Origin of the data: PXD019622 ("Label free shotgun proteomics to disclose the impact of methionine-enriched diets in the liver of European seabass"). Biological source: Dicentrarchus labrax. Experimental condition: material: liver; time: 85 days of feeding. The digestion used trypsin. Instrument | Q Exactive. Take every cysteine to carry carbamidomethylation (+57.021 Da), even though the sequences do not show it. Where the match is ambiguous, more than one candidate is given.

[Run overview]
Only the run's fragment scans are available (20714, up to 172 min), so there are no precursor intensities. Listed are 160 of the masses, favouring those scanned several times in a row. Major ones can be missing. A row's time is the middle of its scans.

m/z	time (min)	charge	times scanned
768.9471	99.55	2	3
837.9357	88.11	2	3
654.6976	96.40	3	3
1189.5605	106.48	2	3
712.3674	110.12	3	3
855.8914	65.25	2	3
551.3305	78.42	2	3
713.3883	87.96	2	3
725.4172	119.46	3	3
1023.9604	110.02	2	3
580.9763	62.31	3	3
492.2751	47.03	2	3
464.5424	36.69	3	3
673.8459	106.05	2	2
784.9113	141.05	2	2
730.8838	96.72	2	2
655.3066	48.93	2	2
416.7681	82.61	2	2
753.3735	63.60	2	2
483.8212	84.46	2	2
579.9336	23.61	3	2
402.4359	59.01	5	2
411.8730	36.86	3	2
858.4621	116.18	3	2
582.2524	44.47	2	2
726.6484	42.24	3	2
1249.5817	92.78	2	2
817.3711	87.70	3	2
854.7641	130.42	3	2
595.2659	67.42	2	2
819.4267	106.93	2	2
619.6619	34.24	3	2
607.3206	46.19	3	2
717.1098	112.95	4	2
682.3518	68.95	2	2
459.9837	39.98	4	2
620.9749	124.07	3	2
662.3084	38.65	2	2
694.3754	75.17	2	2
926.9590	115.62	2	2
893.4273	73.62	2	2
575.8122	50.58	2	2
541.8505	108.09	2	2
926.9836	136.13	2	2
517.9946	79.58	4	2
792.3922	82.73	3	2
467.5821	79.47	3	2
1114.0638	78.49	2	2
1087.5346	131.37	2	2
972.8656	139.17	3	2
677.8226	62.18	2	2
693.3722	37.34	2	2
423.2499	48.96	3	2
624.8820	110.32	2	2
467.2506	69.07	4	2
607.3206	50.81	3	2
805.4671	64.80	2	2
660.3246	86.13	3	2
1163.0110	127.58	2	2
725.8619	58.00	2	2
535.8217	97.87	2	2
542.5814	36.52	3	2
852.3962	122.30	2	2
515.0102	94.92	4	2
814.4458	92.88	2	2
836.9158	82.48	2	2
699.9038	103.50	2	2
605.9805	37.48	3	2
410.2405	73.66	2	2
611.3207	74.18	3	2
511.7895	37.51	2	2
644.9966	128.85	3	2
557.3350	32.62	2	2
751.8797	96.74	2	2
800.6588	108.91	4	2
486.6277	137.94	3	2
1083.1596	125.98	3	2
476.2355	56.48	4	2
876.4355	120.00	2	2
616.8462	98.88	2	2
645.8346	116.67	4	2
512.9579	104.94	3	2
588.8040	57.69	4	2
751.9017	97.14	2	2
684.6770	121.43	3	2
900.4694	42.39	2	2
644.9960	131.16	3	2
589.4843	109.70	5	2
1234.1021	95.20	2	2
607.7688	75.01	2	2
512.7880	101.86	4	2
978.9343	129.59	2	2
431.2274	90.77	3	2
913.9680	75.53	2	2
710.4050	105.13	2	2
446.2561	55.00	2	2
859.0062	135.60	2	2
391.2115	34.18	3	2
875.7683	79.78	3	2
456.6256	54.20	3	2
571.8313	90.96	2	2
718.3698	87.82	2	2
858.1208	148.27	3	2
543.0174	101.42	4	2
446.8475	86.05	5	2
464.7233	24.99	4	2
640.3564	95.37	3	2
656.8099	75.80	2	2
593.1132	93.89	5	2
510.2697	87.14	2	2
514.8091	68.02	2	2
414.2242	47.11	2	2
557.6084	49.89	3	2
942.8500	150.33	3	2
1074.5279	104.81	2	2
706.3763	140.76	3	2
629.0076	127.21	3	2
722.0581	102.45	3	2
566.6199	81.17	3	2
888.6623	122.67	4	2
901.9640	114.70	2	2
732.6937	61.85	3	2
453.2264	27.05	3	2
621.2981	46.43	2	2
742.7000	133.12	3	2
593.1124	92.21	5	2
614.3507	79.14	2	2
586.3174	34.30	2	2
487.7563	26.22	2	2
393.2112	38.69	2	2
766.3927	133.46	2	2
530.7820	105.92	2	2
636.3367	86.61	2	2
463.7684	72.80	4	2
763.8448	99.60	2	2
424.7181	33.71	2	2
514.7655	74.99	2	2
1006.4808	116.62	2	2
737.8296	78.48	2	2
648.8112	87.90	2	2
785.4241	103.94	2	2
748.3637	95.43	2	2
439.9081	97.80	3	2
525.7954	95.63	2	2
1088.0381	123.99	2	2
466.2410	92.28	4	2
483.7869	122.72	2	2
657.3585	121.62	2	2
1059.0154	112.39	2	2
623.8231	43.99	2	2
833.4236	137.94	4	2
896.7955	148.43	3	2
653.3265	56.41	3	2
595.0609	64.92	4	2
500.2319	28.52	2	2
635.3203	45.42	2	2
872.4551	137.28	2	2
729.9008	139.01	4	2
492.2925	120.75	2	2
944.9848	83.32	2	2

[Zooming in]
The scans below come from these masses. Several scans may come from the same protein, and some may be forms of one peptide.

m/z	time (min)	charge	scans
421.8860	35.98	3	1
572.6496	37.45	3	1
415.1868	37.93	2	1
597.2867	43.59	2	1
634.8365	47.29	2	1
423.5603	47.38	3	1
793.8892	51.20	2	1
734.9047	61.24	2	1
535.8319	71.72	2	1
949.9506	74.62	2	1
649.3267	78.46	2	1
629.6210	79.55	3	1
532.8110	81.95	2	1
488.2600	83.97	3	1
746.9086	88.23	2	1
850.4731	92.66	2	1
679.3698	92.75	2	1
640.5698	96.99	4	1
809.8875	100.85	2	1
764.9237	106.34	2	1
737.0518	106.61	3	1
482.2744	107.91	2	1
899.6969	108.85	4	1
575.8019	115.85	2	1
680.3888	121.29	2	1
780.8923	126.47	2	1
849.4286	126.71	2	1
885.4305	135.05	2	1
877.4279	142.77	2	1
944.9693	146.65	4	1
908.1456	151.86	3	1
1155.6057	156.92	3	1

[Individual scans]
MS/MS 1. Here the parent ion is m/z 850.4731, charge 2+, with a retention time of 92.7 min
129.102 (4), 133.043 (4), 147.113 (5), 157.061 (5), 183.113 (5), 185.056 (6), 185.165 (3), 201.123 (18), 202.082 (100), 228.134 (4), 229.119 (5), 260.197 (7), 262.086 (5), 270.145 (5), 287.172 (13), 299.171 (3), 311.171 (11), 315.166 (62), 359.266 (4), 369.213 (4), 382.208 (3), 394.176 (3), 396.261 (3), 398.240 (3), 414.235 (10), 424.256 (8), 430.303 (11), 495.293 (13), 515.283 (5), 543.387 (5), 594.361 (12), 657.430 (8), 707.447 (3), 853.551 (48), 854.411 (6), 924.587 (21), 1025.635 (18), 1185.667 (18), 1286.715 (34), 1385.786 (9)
Best match: SNIVTCTAPVNIAVIK
Match confidence: confident, 99%
From: Diphosphomevalonate decarboxylase (mvda, A0A8P4KAE7)
Ions assigned: 202.082 (b2) | 315.166 (b3) | 853.551 (y8) | 1286.715 (y12) | 924.587 (y9) | 1185.667 (y11) | 1025.635 (y10) | 201.123 (int(VT)) | 287.172 (a3) | 495.293 (int(PVNIA)) | 594.361 (int(PVNIAV)) | 430.303 (y4) | 311.171 (int(PVN)) | 414.235 (b4) | 1385.786 (y13) | 657.430 (y6) | 424.256 (int(PVNI)) | 260.197 (y2) | 185.056 (b2-NH3) | 183.113 (int(VT-H2O)) | 515.283 (b5) | 147.113 (y1) | 543.387 (y5) | 262.086 (int(TC)) | 270.145 (int(TAP)) | 359.266 (y3) | 129.102 (y1-H2O) | 228.134 (int(NI)) | 369.213 (int(TAPV)) | 133.043 (imm. C(cam)) | 299.171 (int(NIA)) | 398.240 (int(VNIA)) | 382.208 (int(APVN))

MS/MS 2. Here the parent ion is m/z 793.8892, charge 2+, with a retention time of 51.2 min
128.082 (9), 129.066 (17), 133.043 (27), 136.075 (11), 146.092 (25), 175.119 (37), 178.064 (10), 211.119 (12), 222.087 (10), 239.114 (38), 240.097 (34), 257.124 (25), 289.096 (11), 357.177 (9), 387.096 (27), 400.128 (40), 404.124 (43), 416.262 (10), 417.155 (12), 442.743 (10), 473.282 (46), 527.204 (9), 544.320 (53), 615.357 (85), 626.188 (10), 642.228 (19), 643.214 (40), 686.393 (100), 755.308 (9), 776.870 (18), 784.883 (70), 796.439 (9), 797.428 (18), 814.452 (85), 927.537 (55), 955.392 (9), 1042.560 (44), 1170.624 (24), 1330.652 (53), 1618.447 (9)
Best match: QQCQDLQAAAGGALR
Match confidence: confident, 99%
From: Xylulose kinase (xylb, A0A8C4E9E2)
Ions assigned: 686.393 (y8) | 814.452 (y9) | 615.357 (y7) | 784.883 (precursor-H2O++) | 927.537 (y10) | 544.320 (y6) | 1330.652 (y13) | 473.282 (y5) | 1042.560 (y11) | 404.124 (int(CQD)) | 400.128 (b3-NH3) | 643.214 (b5-NH3) | 239.114 (b2-H2O) | 175.119 (y1) | 240.097 (b2-NH3) | 133.043 (imm. C(cam)) | 257.124 (b2) | 1170.624 (y12) | 642.228 (b5-H2O) | 797.428 (y9-NH3) | 129.066 (int(AG)) | 417.155 (b3) | 289.096 (int(QC)) | 416.262 (y4) | 755.308 (b6-H2O) | 955.392 (b8-NH3) | 527.204 (b4-H2O) | 357.177 (int(QDL))

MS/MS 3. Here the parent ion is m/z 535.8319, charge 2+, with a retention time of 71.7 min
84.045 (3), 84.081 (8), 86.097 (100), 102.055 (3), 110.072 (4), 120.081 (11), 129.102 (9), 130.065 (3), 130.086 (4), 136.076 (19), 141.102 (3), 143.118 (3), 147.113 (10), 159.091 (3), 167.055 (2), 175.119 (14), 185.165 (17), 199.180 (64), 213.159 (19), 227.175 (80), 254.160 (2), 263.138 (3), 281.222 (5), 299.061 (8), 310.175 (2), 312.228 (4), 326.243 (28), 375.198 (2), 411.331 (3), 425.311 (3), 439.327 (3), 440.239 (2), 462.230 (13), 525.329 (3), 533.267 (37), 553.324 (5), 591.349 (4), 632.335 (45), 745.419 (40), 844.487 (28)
Best match: ILVLVASAER
Match confidence: confident, 99%
From: Diphosphomevalonate decarboxylase (mvda, A0A8P4KAE7)
Ions assigned: 86.097 (imm. L/I) | 227.175 (b2) | 199.180 (a2) | 632.335 (y6) | 745.419 (y7) | 533.267 (y5) | 844.487 (y8) | 326.243 (b3) | 213.159 (int(LV)) | 185.165 (int(LV-CO)) | 175.119 (y1) | 462.230 (y4) | 312.228 (int(VLV)) | 439.327 (b4) | 102.055 (imm. E) | 411.331 (a4) | 425.311 (int(LVLV)) | 84.045 (imm. E-H2O) | 375.198 (y3)

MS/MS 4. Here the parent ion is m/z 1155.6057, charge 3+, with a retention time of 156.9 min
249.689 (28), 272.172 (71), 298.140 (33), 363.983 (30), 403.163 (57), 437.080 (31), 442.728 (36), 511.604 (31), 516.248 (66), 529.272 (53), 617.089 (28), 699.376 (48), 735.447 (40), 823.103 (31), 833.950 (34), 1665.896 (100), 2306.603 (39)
Best match: ICELLPEAAINEVYLAPLLQCLIEGLGAEPR
Match confidence: tentative, 60%
Not ruled out: other [tentative, 40%]
From: Importin N-terminal domain-containing protein (A0A8C4GGJ0), if the peptide is right
Ions assigned: 1665.896 (y15) | 272.172 (y2) | 516.248 (b4) | 403.163 (b3) | 529.272 (y5) | 699.376 (y7) | 298.140 (int(PEA))

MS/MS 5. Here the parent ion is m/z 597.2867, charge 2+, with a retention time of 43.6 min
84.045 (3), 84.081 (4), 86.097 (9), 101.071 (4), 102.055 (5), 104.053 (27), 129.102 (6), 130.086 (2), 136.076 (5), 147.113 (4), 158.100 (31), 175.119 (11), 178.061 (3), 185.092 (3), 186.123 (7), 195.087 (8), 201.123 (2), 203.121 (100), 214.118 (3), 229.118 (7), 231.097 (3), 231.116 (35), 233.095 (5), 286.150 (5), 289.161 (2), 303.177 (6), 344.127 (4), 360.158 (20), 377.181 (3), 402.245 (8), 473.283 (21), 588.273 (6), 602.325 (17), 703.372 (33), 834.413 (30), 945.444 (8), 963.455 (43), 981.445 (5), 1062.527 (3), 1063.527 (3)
Best match: MVEMTEAVQR
Match confidence: confident, 99%
From: Diphosphomevalonate decarboxylase (mvda, A0A8P4KAE7)
Ions assigned: 203.121 (a2) | 963.455 (y8) | 231.116 (b2) | 703.372 (y6) | 834.413 (y7) | 104.053 (imm. M) | 473.283 (y4) | 360.158 (b3) | 602.325 (y5) | 175.119 (y1) | 402.245 (y3) | 945.444 (y8-H2O) | 229.118 (int(VE)) | 303.177 (y2) | 233.095 (int(MT)) | 102.055 (imm. E) | 286.150 (y2-NH3) | 101.071 (imm. Q) | 84.045 (imm. E-H2O) | 1063.527 (y9 isotope) | 1062.527 (y9) | 231.097 (int(TE)) | 201.123 (int(VE-CO))

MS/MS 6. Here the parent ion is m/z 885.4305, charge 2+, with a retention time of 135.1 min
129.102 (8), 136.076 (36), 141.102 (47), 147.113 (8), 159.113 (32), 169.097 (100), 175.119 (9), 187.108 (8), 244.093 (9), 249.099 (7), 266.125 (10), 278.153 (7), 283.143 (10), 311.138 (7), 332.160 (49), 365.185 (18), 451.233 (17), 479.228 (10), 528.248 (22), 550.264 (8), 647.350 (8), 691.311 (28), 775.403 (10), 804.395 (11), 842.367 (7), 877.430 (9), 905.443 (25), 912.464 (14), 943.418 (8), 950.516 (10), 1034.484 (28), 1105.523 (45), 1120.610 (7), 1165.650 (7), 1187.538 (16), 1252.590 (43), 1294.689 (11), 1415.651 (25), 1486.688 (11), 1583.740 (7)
Best match: SVPAYFAETLYYAM(ox)K
Match confidence: confident, 99%
From: Annexin (anxa5b, A0A8C4I3G3)
Ions assigned: 169.097 (b2-H2O) | 332.160 (int(PAY)) | 1105.523 (y9) | 1252.590 (y10) | 136.076 (imm. Y) | 159.113 (a2) | 1034.484 (y8) | 691.311 (y5) | 905.443 (y7) | 1415.651 (y11) | 528.248 (y4) | 365.185 (y3) | 1486.688 (y12) | 804.395 (y6) | 479.228 (int(PAYF)) | 283.143 (int(YF-CO)) | 550.264 (int(PAYFA)) | 147.113 (y1) | 129.102 (y1-H2O) | 187.108 (b2) | 311.138 (int(YF)) | 1583.740 (y13)

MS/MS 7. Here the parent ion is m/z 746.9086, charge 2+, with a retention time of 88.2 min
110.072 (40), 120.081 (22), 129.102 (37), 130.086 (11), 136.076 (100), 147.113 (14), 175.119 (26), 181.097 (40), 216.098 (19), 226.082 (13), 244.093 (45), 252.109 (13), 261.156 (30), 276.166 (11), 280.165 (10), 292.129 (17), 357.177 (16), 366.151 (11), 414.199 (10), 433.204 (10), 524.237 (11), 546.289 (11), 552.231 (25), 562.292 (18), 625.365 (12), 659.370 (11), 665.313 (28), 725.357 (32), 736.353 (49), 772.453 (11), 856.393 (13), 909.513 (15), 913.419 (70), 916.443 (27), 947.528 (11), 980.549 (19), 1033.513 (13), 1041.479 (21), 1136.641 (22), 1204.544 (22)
Best match: NELGVAHLLLGDNK
Match confidence: confident, 99%
From: Aspartyl/asparaginyl beta-hydroxylase (unm_hu7910, A0A8P4GI56)
Ions assigned: 244.093 (b2) | 110.072 (imm. H) | 129.102 (y1-H2O) | 261.156 (y2) | 1136.641 (y11) | 216.098 (a2) | 980.549 (y9) | 357.177 (b3) | 909.513 (y8) | 147.113 (y1) | 226.082 (b2-H2O) | 625.365 (y12++) | 130.086 (y1-NH3) | 546.289 (y5) | 659.370 (y6) | 947.528 (b9) | 772.453 (y7) | 414.199 (b4) | 433.204 (y4)

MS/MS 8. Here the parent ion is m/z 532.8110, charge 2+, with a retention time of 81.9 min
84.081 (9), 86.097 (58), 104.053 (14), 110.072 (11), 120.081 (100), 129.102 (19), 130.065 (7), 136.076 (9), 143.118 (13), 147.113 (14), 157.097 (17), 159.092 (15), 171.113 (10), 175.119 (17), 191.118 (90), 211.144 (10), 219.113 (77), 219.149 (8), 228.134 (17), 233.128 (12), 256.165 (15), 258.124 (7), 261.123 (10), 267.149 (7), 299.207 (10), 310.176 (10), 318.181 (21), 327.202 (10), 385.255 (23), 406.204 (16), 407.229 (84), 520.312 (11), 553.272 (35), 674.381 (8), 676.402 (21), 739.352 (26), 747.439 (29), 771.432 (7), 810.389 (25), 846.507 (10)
Best match: AFVAGVLPYK
Match confidence: confident, 99%
From: RNA 3'-terminal phosphate cyclase (rtca, A0A8P4GJZ1)
Ions assigned: 120.081 (imm. F) | 191.118 (a2) | 407.229 (y3) | 219.113 (b2) | 86.097 (imm. L/I) | 747.439 (y7) | 676.402 (y6) | 318.181 (b3) | 129.102 (y1-H2O) | 228.134 (int(VAG)) | 147.113 (y1) | 143.118 (int(VA-CO)) | 233.128 (int(PY-CO)) | 520.312 (y4) | 846.507 (y8) | 310.176 (y2) | 171.113 (int(VA)) | 261.123 (int(PY)) | 211.144 (int(LP)) | 84.081 (imm. K-NH3) | 136.076 (imm. Y)
Probable co-eluting peptide: VGVAWFGSSR, charge 2, m/z 533.28; its peaks: 157.097 (b2) | 175.119 (y1) | 256.165 (b3) | 327.202 (b4) | 406.204 (y4) | 553.272 (y5) | 739.352 (y6) | 810.389 (y7)

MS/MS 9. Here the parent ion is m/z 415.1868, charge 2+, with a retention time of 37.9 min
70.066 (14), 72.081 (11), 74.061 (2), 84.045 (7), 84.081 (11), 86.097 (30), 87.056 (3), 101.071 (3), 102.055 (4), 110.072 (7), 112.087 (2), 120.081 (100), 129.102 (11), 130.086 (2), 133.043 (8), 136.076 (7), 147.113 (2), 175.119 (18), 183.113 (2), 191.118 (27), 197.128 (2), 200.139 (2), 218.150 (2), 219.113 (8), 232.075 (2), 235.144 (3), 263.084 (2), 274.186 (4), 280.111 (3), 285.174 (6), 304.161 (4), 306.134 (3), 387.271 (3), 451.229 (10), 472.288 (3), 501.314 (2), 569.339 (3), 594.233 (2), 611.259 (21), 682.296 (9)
Best match: unidentified

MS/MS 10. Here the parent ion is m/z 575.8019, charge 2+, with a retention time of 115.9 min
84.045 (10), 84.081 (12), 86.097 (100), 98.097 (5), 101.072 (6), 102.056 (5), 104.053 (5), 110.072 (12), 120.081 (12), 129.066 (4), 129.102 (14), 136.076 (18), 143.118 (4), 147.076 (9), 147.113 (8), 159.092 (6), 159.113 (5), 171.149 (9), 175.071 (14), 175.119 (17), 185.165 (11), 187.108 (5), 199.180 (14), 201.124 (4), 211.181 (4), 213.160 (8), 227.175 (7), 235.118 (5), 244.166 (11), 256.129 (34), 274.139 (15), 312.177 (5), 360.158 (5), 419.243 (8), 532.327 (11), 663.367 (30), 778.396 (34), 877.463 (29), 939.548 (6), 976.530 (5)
Best match: SSVVDMLIMR
Match confidence: confident, 99%
From: Scaffold protein ILK (A0A8P4FXT4)
Ions assigned: 86.097 (imm. L/I) | 778.396 (y6) | 256.129 (b3-H2O) | 663.367 (y5) | 877.463 (y7) | 175.119 (y1) | 274.139 (b3) | 175.071 (b2) | 199.180 (int(LI-CO)) | 532.327 (y4) | 147.076 (a2) | 419.243 (y3) | 227.175 (int(LI)) | 976.530 (y8) | 159.113 (int(SV-CO)) | 187.108 (int(SV)) | 104.053 (imm. M) | 360.158 (int(DML))

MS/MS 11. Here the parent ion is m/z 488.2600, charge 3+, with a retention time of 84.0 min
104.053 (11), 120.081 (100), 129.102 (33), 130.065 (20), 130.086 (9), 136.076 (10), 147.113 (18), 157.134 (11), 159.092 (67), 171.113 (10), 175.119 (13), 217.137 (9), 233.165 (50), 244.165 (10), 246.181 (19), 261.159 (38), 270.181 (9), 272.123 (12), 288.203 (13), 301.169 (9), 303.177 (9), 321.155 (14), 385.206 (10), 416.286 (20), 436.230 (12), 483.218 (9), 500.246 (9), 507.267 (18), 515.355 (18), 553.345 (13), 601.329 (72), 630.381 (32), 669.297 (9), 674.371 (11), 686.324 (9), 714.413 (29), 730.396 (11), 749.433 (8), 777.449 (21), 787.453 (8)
Best match: KENQWFDVGIVK
Match confidence: confident, 99%
From: Host cell factor 1 (HCFC1A, E6ZFQ6)
Ions assigned: 120.081 (imm. F) | 159.092 (imm. W) | 129.102 (y1-H2O) | 630.381 (y6) | 777.449 (y7) | 416.286 (y4) | 246.181 (y2) | 147.113 (y1) | 515.355 (y5) | 272.123 (int(DVG)) | 385.206 (int(DVGI)) | 171.113 (int(GI)) | 500.246 (b4) | 686.324 (b5) | 130.086 (y1-NH3) | 669.297 (b5-NH3) | 270.181 (int(VGI)) | 483.218 (b4-NH3)

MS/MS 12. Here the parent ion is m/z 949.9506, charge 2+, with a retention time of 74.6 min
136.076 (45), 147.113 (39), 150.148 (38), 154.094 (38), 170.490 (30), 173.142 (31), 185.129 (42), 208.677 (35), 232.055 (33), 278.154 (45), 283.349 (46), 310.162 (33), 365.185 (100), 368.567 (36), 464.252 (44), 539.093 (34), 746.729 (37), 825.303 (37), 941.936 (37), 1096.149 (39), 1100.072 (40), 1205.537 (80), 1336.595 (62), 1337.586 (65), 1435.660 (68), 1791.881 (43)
Best match: LAEQAERYDEMVVSMK
Match confidence: fairly confident, 90%
From: 14-3-3 protein epsilon (ywhae1, A0A8P4GQE6)
Ions assigned: 365.185 (y3) | 1205.537 (b10) | 1435.660 (b12) | 1336.595 (b11) | 278.154 (y2) | 136.076 (imm. Y) | 464.252 (y4) | 185.129 (b2) | 147.113 (y1)

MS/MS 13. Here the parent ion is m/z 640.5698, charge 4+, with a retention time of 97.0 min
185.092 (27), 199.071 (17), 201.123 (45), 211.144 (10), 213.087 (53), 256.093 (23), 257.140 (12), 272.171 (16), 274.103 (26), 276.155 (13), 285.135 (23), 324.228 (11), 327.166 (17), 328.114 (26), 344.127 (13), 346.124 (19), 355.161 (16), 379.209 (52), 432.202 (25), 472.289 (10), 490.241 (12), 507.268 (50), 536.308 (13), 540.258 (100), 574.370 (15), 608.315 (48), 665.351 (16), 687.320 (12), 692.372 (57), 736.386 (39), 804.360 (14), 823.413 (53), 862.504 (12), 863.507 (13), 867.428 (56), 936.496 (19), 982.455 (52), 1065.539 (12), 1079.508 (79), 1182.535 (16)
Best match: GDTVFFHPLLIHGSGMNQTQGFR
Match confidence: fairly confident, 90%
From: Phytanoyl-CoA dioxygenase, peroxisomal (phyh, A0A8P4K2P9)
Ions assigned: 379.209 (y3) | 507.268 (y4) | 608.315 (y5) | 274.103 (b3) | 432.202 (int(FFH)) | 256.093 (b3-H2O) | 355.161 (b4-H2O) | 1182.535 (y11) | 574.370 (int(PLLIH)) | 804.360 (b7) | 490.241 (y4-NH3) | 324.228 (int(PLL))

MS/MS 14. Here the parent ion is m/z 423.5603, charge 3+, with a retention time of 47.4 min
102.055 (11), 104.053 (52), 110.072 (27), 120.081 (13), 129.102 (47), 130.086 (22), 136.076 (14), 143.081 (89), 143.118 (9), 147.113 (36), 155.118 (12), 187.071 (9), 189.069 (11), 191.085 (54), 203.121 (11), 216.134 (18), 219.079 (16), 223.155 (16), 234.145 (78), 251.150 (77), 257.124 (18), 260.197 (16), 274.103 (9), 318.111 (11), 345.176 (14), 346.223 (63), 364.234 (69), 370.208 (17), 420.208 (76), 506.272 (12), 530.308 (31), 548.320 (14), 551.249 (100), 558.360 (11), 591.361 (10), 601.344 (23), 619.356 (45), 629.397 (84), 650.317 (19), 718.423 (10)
Best match: HLLPSAVMGESK
Match confidence: confident, 99%
From: 14-3-3 protein epsilon (ywhae1, A0A8P4GQE6)
Ions assigned: 551.249 (y5) | 234.145 (y2) | 251.150 (b2) | 420.208 (y4) | 364.234 (b3) | 346.223 (b3-H2O) | 104.053 (imm. M) | 129.102 (y1-H2O) | 619.356 (b6) | 147.113 (y1) | 530.308 (b5-H2O) | 110.072 (imm. H) | 601.344 (b6-H2O) | 130.086 (y1-NH3) | 650.317 (y6) | 216.134 (y2-H2O) | 223.155 (a2) | 345.176 (y3-H2O) | 548.320 (b5) | 102.055 (imm. E) | 189.069 (int(MG)) | 318.111 (int(MGE)) | 591.361 (a6) | 718.423 (b7) | 187.071 (int(GE)) | 274.103 (int(GES))

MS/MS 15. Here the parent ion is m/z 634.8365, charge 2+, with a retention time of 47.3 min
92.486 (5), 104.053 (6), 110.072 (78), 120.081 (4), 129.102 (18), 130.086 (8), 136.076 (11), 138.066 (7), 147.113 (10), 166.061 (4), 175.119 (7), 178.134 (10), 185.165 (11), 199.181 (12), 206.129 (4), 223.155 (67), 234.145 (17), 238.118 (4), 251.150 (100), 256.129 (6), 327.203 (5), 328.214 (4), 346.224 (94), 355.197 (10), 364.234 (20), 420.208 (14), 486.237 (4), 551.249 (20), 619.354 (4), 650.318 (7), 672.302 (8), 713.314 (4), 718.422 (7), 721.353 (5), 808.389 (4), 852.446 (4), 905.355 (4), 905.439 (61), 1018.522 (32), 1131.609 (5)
The same neutral mass as scan 14, at another charge and at about the same time. Shared peaks include scan 14's b3, b6, b7, y1, y2, y4, y5 and y6.
Best match: HLLPSAVMGESK
Match confidence: confident, 99%
From: 14-3-3 protein epsilon (ywhae1, A0A8P4GQE6)
Ions assigned: 251.150 (b2) | 346.224 (b3-H2O) | 110.072 (imm. H) | 223.155 (a2) | 905.439 (y9) | 1018.522 (y10) | 551.249 (y5) | 364.234 (b3) | 129.102 (y1-H2O) | 234.145 (y2) | 420.208 (y4) | 355.197 (int(PSAV)) | 147.113 (y1) | 130.086 (y1-NH3) | 718.422 (b7) | 650.318 (y6) | 256.129 (int(PSA)) | 104.053 (imm. M) | 721.353 (y7) | 1131.609 (y11) | 808.389 (y8) | 238.118 (int(PSA-H2O)) | 619.354 (b6) | 486.237 (int(PSAVM))

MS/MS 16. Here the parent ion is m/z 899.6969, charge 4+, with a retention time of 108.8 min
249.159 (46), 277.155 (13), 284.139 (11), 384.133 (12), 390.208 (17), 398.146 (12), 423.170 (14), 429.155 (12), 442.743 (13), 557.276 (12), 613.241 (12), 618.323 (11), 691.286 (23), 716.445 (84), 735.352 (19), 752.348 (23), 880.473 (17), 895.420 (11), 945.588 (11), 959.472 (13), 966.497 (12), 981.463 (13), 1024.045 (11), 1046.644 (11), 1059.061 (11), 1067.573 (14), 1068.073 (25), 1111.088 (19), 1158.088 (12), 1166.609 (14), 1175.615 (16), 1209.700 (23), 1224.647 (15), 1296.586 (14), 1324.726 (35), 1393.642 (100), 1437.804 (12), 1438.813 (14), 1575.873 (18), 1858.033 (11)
Best match: VYCGPNPSCLVQSSSLSNAHIDYTTKPAIIFR
Match confidence: fairly confident, 90%
From: Host cell factor 1 (HCFC1A, E6ZFQ6)
Ions assigned: 716.445 (y6) | 1324.726 (y11) | 1068.073 (y19++ isotope) | 1209.700 (y10) | 691.286 (b6) | 1111.088 (y20++) | 880.473 (y15++) | 1224.647 (y22++) | 1438.813 (y12 isotope) | 1166.609 (y21-NH3++) | 423.170 (b3) | 1067.573 (y19++) | 429.155 (int(CGPN)) | 1437.804 (y12) | 557.276 (int(PSCLV)) | 1046.644 (y9) | 945.588 (y8) | 1059.061 (y19-NH3++) | 1024.045 (y18++)

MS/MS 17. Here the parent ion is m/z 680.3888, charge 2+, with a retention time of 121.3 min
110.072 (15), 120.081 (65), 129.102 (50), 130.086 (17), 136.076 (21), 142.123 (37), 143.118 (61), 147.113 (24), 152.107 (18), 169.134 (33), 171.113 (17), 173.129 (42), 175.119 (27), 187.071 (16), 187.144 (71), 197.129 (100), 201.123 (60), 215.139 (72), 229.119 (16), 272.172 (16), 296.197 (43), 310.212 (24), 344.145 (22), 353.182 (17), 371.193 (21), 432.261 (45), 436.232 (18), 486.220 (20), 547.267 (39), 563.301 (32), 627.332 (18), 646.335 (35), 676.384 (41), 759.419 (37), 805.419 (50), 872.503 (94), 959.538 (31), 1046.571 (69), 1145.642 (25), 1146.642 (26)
Best match: LTVSSPVLMWVK
Match confidence: confident, 99%
From: Xylulose kinase (xylb, A0A8C4E9E2)
Ions assigned: 197.129 (b2-H2O) | 872.503 (y7) | 215.139 (b2) | 187.144 (a2) | 1046.571 (y9) | 201.123 (int(TV)) | 129.102 (y1-H2O) | 432.261 (y3) | 296.197 (b3-H2O) | 173.129 (int(TV-CO)) | 676.384 (y5) | 563.301 (y4) | 959.538 (y8) | 1146.642 (y10 isotope) | 1145.642 (y10) | 310.212 (int(PVL)) | 147.113 (y1) | 371.193 (int(VSSP)) | 627.332 (int(PVLMW)) | 130.086 (y1-NH3)

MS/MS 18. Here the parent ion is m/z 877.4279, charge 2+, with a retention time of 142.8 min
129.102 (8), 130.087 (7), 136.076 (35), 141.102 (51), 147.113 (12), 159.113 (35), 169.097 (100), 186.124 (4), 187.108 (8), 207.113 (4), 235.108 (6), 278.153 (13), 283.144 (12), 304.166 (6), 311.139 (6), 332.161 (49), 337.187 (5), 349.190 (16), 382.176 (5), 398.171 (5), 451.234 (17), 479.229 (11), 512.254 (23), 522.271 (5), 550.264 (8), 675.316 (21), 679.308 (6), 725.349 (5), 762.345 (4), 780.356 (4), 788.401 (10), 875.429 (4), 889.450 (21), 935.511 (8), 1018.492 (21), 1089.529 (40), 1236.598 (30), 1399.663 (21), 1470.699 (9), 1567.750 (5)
Relative to scan 6, the neutral mass is about 16.01 Da lighter. Recurring here: that scan's b2 and y1. Shifted by that mass: that scan's y4 to 512.254, y5 to 675.316, y6 to 788.401, y7 to 889.450, y8 to 1018.492.
Best match: SVPAYFAETLYYAMK
Match confidence: confident, 99%
From: Annexin (anxa5b, A0A8C4I3G3)
Ions assigned: 169.097 (b2-H2O) | 332.161 (y3-NH3) | 1089.529 (y9) | 136.076 (imm. Y) | 159.113 (a2) | 1236.598 (y10) | 512.254 (y4) | 1399.663 (y11) | 1018.492 (y8) | 889.450 (y7) | 675.316 (y5) | 349.190 (y3) | 278.153 (y2) | 283.144 (int(YF-CO)) | 147.113 (y1) | 479.229 (int(PAYF)) | 788.401 (y6) | 1470.699 (y12) | 550.264 (int(PAYFA)) | 129.102 (y1-H2O) | 187.108 (b2) | 130.087 (y1-NH3) | 311.139 (int(YF)) | 235.108 (int(AY)) | 679.308 (int(PAYFAE)) | 337.187 (b4-H2O) | 382.176 (int(AYF)) | 1567.750 (y13) | 398.171 (int(YYA)) | 207.113 (int(AY-CO))

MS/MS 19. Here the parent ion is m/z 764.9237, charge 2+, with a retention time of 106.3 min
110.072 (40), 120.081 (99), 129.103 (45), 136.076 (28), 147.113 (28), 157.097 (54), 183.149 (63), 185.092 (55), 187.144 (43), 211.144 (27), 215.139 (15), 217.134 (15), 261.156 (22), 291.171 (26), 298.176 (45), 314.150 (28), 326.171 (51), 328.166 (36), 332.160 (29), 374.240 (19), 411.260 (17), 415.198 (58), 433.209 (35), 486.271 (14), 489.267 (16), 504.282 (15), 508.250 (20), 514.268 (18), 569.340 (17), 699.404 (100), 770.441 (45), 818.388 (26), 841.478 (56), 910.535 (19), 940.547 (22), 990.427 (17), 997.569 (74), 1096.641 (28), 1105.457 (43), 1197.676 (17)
Best match: SPFTVGVAAPLDLNK
Match confidence: confident, 99%
From: Filamin B (flnbl, A0A8C4ELE5)
Ions assigned: 699.404 (y6) | 120.081 (imm. F) | 997.569 (y10) | 183.149 (int(PL-CO)) | 415.198 (b4-H2O) | 841.478 (y8) | 185.092 (b2) | 157.097 (a2) | 326.171 (int(PLD)) | 770.441 (y7) | 129.103 (y1-H2O) | 433.209 (b4) | 332.160 (b3) | 147.113 (y1) | 1096.641 (y11) | 314.150 (b3-H2O) | 211.144 (int(PL)) | 261.156 (y2) | 940.547 (y9) | 374.240 (y3) | 514.268 (b5-H2O) | 1197.676 (y12) | 489.267 (y4)

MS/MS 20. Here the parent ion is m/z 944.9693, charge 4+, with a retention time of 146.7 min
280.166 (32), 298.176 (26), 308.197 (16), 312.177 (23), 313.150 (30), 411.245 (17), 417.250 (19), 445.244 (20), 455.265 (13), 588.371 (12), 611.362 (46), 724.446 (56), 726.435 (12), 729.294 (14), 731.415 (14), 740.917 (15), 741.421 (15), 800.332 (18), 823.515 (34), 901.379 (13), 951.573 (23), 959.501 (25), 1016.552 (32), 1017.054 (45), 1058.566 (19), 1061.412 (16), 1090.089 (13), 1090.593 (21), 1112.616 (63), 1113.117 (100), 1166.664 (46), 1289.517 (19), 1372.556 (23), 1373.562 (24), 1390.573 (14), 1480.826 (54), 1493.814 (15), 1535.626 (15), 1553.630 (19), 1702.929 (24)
Best match: DSNQFHATCLDTYPPIFYLNNVSQQVISLVHR
Match confidence: fairly confident, 90%
From: Diphosphomevalonate decarboxylase (mvda, A0A8P4KAE7)
Ions assigned: 1113.117 (y19++ isotope) | 1112.616 (y19++) | 724.446 (y6) | 611.362 (y5) | 1166.664 (y10) | 823.515 (y7) | 959.501 (y24+++) | 1373.562 (b12-H2O isotope) | 951.573 (y8) | 1372.556 (b12-H2O) | 312.177 (y2) | 1553.630 (b13) | 1289.517 (b11) | 800.332 (b7) | 411.245 (y3) | 308.197 (int(PPI)) | 1061.412 (b9) | 1535.626 (b13-H2O) | 1493.814 (y13) | 731.415 (int(PPIFYL)) | 1390.573 (b12) | 729.294 (b6) | 901.379 (b8) | 455.265 (int(PPIF))

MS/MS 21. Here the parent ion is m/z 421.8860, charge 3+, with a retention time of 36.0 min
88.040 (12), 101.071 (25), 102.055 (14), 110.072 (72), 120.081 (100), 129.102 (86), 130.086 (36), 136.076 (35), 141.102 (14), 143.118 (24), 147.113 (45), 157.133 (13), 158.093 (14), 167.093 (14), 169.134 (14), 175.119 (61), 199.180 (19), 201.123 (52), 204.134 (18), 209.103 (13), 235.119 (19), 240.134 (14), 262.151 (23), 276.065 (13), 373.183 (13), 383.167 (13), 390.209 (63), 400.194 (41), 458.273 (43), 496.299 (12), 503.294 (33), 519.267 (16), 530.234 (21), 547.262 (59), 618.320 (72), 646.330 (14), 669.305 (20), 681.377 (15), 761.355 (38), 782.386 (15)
Best match: QRDFVDIQSR
Match confidence: confident, 99%
From: Metalloendopeptidase (LOC127351996, A0A8C4HRP6)
Ions assigned: 120.081 (imm. F) | 618.320 (y5) | 390.209 (y3) | 175.119 (y1) | 547.262 (b4) | 400.194 (b3) | 761.355 (b6) | 503.294 (y4) | 101.071 (a1) | 262.151 (y2) | 530.234 (b4-NH3) | 519.267 (a4) | 158.093 (y1-NH3) | 646.330 (b5) | 383.167 (b3-NH3) | 373.183 (y3-NH3) | 88.040 (imm. D)

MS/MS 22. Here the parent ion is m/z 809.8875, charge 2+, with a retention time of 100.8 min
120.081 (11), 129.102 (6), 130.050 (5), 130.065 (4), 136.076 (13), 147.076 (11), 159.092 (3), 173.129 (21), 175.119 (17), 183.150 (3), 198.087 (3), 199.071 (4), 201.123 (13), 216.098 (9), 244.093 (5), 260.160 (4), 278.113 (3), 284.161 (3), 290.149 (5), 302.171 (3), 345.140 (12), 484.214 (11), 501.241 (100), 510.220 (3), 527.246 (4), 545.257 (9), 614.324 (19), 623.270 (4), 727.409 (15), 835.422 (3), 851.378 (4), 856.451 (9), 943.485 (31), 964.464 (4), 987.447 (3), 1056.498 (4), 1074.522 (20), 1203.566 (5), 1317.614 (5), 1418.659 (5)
Best match: SITNEMSELIPNDR
Match confidence: confident, 99%
From: Crystallin, lambda 1 (cryl1, A0A8C4EZ84)
Ions assigned: 501.241 (y4) | 943.485 (y8) | 173.129 (a2) | 1074.522 (y9) | 614.324 (y5) | 175.119 (y1) | 727.409 (y6) | 201.123 (b2) | 345.140 (int(TNE)) | 484.214 (y4-NH3) | 545.257 (b5) | 856.451 (y7) | 216.098 (int(TN)) | 244.093 (int(NE)) | 1203.566 (y10) | 1418.659 (y12) | 1317.614 (y11) | 290.149 (y2) | 527.246 (b5-H2O) | 302.171 (b3) | 284.161 (b3-H2O) | 198.087 (int(TN-H2O)) | 987.447 (b9-H2O)

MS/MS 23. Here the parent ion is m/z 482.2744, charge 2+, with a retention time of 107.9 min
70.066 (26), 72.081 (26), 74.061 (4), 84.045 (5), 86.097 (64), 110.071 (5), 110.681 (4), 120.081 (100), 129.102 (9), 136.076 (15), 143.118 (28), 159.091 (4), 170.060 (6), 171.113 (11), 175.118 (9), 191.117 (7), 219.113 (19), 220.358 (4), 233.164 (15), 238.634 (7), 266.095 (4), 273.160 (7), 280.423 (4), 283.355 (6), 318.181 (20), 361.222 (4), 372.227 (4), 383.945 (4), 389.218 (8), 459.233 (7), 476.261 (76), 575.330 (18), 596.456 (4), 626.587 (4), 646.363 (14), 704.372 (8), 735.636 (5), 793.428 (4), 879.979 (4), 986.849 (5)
Best match: GLFAVPFGR
Match confidence: confident, 99%
From: E3 ubiquitin-protein ligase (trip12, A0A8C4GF16)
Ions assigned: 120.081 (imm. F) | 476.261 (y4) | 86.097 (imm. L/I) | 143.118 (a2) | 70.066 (imm. P) | 72.081 (imm. V) | 318.181 (b3) | 219.113 (int(FA)) | 575.330 (y5) | 646.363 (y6) | 171.113 (b2) | 175.118 (y1) | 389.218 (b4) | 191.117 (int(FA-CO)) | 238.634 (y4++) | 459.233 (y4-NH3) | 361.222 (a4) | 793.428 (y7)

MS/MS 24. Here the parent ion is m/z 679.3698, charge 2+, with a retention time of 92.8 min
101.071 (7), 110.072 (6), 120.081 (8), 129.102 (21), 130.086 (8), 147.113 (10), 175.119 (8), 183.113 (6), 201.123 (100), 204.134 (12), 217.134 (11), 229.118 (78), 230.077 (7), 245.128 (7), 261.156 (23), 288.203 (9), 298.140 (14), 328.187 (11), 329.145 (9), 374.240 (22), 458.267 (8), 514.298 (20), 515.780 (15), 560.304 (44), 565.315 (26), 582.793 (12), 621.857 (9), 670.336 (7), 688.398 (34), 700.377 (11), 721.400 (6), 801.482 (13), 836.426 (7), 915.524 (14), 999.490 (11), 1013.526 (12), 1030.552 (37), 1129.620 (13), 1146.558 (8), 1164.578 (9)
Best match: DLVDNLKGELGGK
Match confidence: confident, 99%
From: Annexin (anxa5b, A0A8C4I3G3)
Ions assigned: 201.123 (a2) | 229.118 (b2) | 560.304 (y6) | 1030.552 (y10) | 688.398 (y7) | 565.315 (y11++) | 261.156 (y3) | 374.240 (y4) | 129.102 (y1-H2O) | 515.780 (y10++) | 915.524 (y9) | 801.482 (y8) | 1129.620 (y11) | 204.134 (y2) | 1013.526 (y10-NH3) | 328.187 (b3) | 147.113 (y1) | 329.145 (int(VDN)) | 621.857 (y12++) | 458.267 (y9++) | 130.086 (y1-NH3) | 670.336 (b6) | 230.077 (int(DN))

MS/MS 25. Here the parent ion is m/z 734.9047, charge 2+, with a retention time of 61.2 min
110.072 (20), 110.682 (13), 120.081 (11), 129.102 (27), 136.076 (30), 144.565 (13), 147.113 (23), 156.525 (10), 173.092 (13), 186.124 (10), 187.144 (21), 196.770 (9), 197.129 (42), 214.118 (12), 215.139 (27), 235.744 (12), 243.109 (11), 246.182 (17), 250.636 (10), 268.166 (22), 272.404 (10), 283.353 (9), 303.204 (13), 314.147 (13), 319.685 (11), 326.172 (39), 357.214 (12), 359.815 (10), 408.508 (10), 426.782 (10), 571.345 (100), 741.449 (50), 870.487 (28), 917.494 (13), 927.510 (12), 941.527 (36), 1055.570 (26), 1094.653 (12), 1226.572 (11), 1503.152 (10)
Best match: ITAQNAEGLPVEVK
Match confidence: confident, 99%
From: Filamin B (flnbl, A0A8C4ELE5)
Ions assigned: 571.345 (y5) | 741.449 (y7) | 197.129 (b2-H2O) | 326.172 (int(PVE)) | 941.527 (y9) | 870.487 (y8) | 215.139 (b2) | 129.102 (y1-H2O) | 1055.570 (y10) | 147.113 (y1) | 268.166 (b3-H2O) | 187.144 (a2) | 246.182 (y2) | 314.147 (int(AQN)) | 173.092 (int(TA)) | 357.214 (y3-H2O) | 243.109 (int(QN))

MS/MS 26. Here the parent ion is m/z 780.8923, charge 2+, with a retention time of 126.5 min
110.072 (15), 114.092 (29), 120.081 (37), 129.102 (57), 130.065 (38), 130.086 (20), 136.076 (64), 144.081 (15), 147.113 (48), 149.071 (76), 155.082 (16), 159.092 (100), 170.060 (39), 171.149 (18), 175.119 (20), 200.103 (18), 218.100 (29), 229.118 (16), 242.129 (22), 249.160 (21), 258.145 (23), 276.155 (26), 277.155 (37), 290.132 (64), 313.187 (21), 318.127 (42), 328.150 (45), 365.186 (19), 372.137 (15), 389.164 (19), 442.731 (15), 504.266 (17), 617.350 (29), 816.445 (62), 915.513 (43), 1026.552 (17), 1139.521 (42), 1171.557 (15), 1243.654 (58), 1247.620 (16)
Best match: no confident match

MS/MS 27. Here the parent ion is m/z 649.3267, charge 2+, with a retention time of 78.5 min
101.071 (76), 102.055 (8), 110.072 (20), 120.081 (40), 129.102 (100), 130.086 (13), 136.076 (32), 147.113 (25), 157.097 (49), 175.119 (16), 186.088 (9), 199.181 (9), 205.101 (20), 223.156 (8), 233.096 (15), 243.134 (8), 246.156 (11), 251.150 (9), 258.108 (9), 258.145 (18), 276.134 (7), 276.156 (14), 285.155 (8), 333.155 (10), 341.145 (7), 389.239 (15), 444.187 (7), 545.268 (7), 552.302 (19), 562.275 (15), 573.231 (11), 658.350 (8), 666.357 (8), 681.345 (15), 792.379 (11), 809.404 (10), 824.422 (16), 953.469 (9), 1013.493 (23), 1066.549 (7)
Best match: GVQGFQEYLEK
Match confidence: leaning, 80%
Not ruled out: GVQGFQEYIEK [doubtful, 20%]
From: Constitutive coactivator of PPAR-gamma-like protein 2 (fam120c, A0A8P4GN28)
Ions assigned (top candidate): 129.102 (a2) | 101.071 (imm. Q) | 157.097 (b2) | 120.081 (imm. F) | 136.076 (imm. Y) | 147.113 (y1) | 1013.493 (y8) | 552.302 (y4) | 258.145 (y2-H2O) | 681.345 (y5) | 562.275 (y9-H2O++) | 389.239 (y3) | 276.156 (y2) | 130.086 (y1-NH3) | 792.379 (y6-NH3) | 809.404 (y6) | 333.155 (int(QGF)) | 186.088 (int(QG)) | 258.108 (int(QE)) | 102.055 (imm. E) | 285.155 (b3) | 243.134 (int(LE)) | 276.134 (int(FQ))

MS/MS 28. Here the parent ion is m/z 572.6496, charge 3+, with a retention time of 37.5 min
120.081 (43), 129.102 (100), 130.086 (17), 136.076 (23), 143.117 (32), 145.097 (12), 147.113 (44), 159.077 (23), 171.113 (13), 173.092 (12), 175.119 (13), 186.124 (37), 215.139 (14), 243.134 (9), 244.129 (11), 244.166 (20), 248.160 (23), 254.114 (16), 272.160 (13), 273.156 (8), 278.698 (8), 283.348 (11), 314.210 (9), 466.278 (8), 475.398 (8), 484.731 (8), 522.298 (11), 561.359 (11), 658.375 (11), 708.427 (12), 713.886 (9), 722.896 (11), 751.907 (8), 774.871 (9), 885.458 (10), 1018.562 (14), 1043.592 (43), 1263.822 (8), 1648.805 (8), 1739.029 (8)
Best match: TGIESGKPTHFTVLTK
Match confidence: confident, 99%
From: Filamin B (flnbl, A0A8C4ELE5)
Ions assigned: 129.102 (y1-H2O) | 147.113 (y1) | 120.081 (imm. F) | 1043.592 (y9) | 186.124 (int(GK)) | 143.117 (int(GI-CO)) | 159.077 (b2) | 248.160 (y2) | 244.166 (a3) | 130.086 (y1-NH3) | 215.139 (int(LT)) | 171.113 (int(GI)) | 272.160 (b3) | 708.427 (y6) | 561.359 (y5) | 658.375 (y12++) | 522.298 (y9++) | 722.896 (y13++) | 243.134 (int(IE)) | 713.886 (y13-H2O++) | 314.210 (int(TVL)) | 273.156 (int(SGK))

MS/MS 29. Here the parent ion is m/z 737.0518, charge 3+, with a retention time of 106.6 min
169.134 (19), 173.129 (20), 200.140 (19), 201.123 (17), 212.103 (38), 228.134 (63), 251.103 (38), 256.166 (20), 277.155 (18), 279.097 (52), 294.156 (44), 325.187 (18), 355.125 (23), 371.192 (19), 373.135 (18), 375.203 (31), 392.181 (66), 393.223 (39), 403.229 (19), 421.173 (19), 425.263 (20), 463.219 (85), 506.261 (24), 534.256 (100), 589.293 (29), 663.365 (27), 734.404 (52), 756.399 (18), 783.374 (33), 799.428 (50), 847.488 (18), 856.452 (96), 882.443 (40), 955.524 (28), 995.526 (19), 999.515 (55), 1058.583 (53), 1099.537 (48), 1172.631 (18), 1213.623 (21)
Best match: GVHVPGSPFQFTVGPLGEGGAAK
Match confidence: fairly confident, 90%
From: Filamin B (flnbl, A0A8C4ELE5)
Ions assigned: 856.452 (y10) | 799.428 (y9) | 294.156 (b3) | 393.223 (b4) | 589.293 (y7) | 955.524 (y11) | 403.229 (y5) | 200.140 (y2-H2O) | 325.187 (int(GPLG)) | 201.123 (y2-NH3)

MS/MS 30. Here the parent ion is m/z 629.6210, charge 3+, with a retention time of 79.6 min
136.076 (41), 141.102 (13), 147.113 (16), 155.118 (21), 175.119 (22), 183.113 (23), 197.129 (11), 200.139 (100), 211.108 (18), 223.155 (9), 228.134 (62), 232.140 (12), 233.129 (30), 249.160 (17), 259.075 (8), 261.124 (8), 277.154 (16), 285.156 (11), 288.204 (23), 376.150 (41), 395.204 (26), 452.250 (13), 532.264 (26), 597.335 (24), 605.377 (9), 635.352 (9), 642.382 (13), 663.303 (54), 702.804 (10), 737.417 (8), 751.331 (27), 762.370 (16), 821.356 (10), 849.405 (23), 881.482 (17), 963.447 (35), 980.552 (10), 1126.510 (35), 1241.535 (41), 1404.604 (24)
Best match: NLGTPYDYNSVMHYGR
Match confidence: confident, 99%
From: Metalloendopeptidase (LOC127351996, A0A8C4HRP6)
Ions assigned: 200.139 (a2) | 228.134 (b2) | 663.303 (y5) | 136.076 (imm. Y) | 1241.535 (y10) | 376.150 (int(PYD)) | 963.447 (y8) | 1126.510 (y9) | 233.129 (int(PY-CO)) | 751.331 (y12++) | 532.264 (y4) | 395.204 (y3) | 1404.604 (y11) | 849.405 (y7) | 175.119 (y1) | 211.108 (b2-NH3) | 762.370 (y6) | 232.140 (y2) | 285.156 (b3) | 702.804 (y11++) | 821.356 (y14-H2O++) | 261.124 (int(PY))

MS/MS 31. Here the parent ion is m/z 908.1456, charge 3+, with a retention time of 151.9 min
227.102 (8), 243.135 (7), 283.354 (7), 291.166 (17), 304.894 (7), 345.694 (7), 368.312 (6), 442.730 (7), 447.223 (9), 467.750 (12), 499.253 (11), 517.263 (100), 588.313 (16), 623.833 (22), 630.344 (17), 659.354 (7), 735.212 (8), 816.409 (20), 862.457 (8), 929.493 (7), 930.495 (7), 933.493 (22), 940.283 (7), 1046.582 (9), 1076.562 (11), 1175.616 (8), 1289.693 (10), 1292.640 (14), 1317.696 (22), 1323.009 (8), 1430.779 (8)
Best match: RPFVNFTALEAAISEFIDALPESGK
Match confidence: confident, 99%
From: 2-oxo-4-hydroxy-4-carboxy-5-ureidoimidazoline decarboxylase (PRHOXNB, E6ZIS3)
Ions assigned: 517.263 (y5) | 623.833 (b11++) | 933.493 (b8) | 1317.696 (b12) | 816.409 (y8) | 630.344 (y6) | 291.166 (y3) | 588.313 (b10++) | 1292.640 (y12) | 499.253 (y5-H2O) | 1076.562 (y10) | 1289.693 (a12) | 1046.582 (b9) | 447.223 (int(FIDA)) | 1175.616 (b10) | 862.457 (b7) | 227.102 (int(PE)) | 1430.779 (b13) | 930.495 (y9 isotope) | 659.354 (b12++) | 929.493 (y9) | 243.135 (int(LE))

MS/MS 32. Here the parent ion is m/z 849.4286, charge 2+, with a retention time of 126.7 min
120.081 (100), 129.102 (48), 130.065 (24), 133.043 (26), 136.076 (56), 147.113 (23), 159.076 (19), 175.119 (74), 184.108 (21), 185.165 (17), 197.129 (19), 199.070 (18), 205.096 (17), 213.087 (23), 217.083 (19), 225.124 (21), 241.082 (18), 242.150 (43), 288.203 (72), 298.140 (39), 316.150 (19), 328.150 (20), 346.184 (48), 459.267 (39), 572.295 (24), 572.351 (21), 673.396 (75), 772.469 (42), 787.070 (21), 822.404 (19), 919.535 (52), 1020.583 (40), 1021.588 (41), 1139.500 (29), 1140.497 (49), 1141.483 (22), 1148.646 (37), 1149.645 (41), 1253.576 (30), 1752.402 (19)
Best match: FGTDEQTFVTILGNR
Match confidence: confident, 99%
From: Annexin (anxa5b, A0A8C4I3G3)
Ions assigned: 120.081 (imm. F) | 673.396 (y6) | 175.119 (y1) | 919.535 (y8) | 346.184 (y3) | 772.469 (y7) | 1021.588 (y9 isotope) | 1149.645 (y10 isotope) | 1020.583 (y9) | 459.267 (y4) | 1148.646 (y10) | 572.351 (y5) | 205.096 (b2)

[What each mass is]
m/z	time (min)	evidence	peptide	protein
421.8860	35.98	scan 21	QRDFVDIQSR	Metalloendopeptidase (A0A8C4HRP6)
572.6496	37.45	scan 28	TGIESGKPTHFTVLTK	flnbl
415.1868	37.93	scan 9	unknown	-
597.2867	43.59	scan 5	MVEMTEAVQR	mvda
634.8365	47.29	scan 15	HLLPSAVMGESK	ywhae1
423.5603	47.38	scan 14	HLLPSAVMGESK	ywhae1
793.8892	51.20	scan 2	QQCQDLQAAAGGALR	xylb
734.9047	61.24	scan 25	ITAQNAEGLPVEVK	flnbl
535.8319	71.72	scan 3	ILVLVASAER	mvda
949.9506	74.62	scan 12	LAEQAERYDEMVVSMK	ywhae1
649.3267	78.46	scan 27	GVQGFQEYLEK (I or L uncertain)	fam120c
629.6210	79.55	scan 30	NLGTPYDYNSVMHYGR	Metalloendopeptidase (A0A8C4HRP6)
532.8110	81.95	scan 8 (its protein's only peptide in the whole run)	AFVAGVLPYK	rtca (rests on one peptide)
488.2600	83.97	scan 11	KENQWFDVGIVK	HCFC1A
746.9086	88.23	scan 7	NELGVAHLLLGDNK	Aspartyl/asparaginyl beta-hydroxylase (A0A8P4GI56)
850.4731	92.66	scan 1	SNIVTCTAPVNIAVIK	mvda
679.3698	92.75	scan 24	DLVDNLKGELGGK	anxa5b
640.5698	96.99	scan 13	GDTVFFHPLLIHGSGMNQTQGFR	phyh
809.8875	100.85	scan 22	SITNEMSELIPNDR	cryl1
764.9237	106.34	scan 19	SPFTVGVAAPLDLNK	flnbl
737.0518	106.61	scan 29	GVHVPGSPFQFTVGPLGEGGAAK	flnbl
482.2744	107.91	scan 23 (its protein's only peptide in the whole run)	GLFAVPFGR	trip12 (rests on one peptide)
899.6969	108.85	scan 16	VYCGPNPSCLVQSSSLSNAHIDYTTKPAIIFR	HCFC1A
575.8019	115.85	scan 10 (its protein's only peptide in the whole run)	SSVVDMLIMR	Scaffold protein ILK (A0A8P4FXT4) (rests on one peptide)
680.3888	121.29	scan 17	LTVSSPVLMWVK	xylb
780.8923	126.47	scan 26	unknown	-
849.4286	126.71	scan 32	FGTDEQTFVTILGNR	anxa5b
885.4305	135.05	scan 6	SVPAYFAETLYYAM(ox)K	anxa5b
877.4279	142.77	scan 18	SVPAYFAETLYYAMK	anxa5b
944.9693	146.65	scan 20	DSNQFHATCLDTYPPIFYLNNVSQQVISLVHR	mvda
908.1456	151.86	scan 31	RPFVNFTALEAAISEFIDALPESGK	PRHOXNB
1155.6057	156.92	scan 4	ICELLPEAAINEVYLAPLLQCLIEGLGAEPR (uncertain)	Importin N-terminal domain-containing protein (A0A8C4GGJ0), if the peptide is right

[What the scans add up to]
- Scans 1, 3, 5 and 20: 4 peptides of Diphosphomevalonate decarboxylase (mvda, A0A8P4KAE7). These scans cover residues 13-28, 203-212, 243-252 and 265-296 of its 406 residues.
- Scans 2 and 17: 2 peptides of Xylulose kinase (xylb, A0A8C4E9E2). These scans cover residues 158-169 and 243-257 of its 641 residues.
- Scans 6, 18, 24 and 32: 3 peptides of Annexin (anxa5b, A0A8C4I3G3). These scans cover residues 62-74, 183-197 and 242-256 of its 317 residues.
- Scans 11 and 16: 2 peptides of Host cell factor 1 (HCFC1A, E6ZFQ6). These scans cover residues 1499-1510 and 1640-1671 of its 1724 residues.
- Scans 12, 14 and 15: 2 peptides of 14-3-3 protein epsilon (ywhae1, A0A8P4GQE6). These scans cover residues 13-28 and 107-118 of its 255 residues.
- Scans 19, 25, 28 and 29: 4 peptides of Filamin B (flnbl, A0A8C4ELE5). These scans cover residues 681-694, 857-872, 926-940 and 2184-2206 of its 2615 residues.
- Scans 21 and 30: 2 peptides of Metalloendopeptidase (LOC127351996, A0A8C4HRP6). These scans cover residues 133-142 and 216-231 of its 290 residues.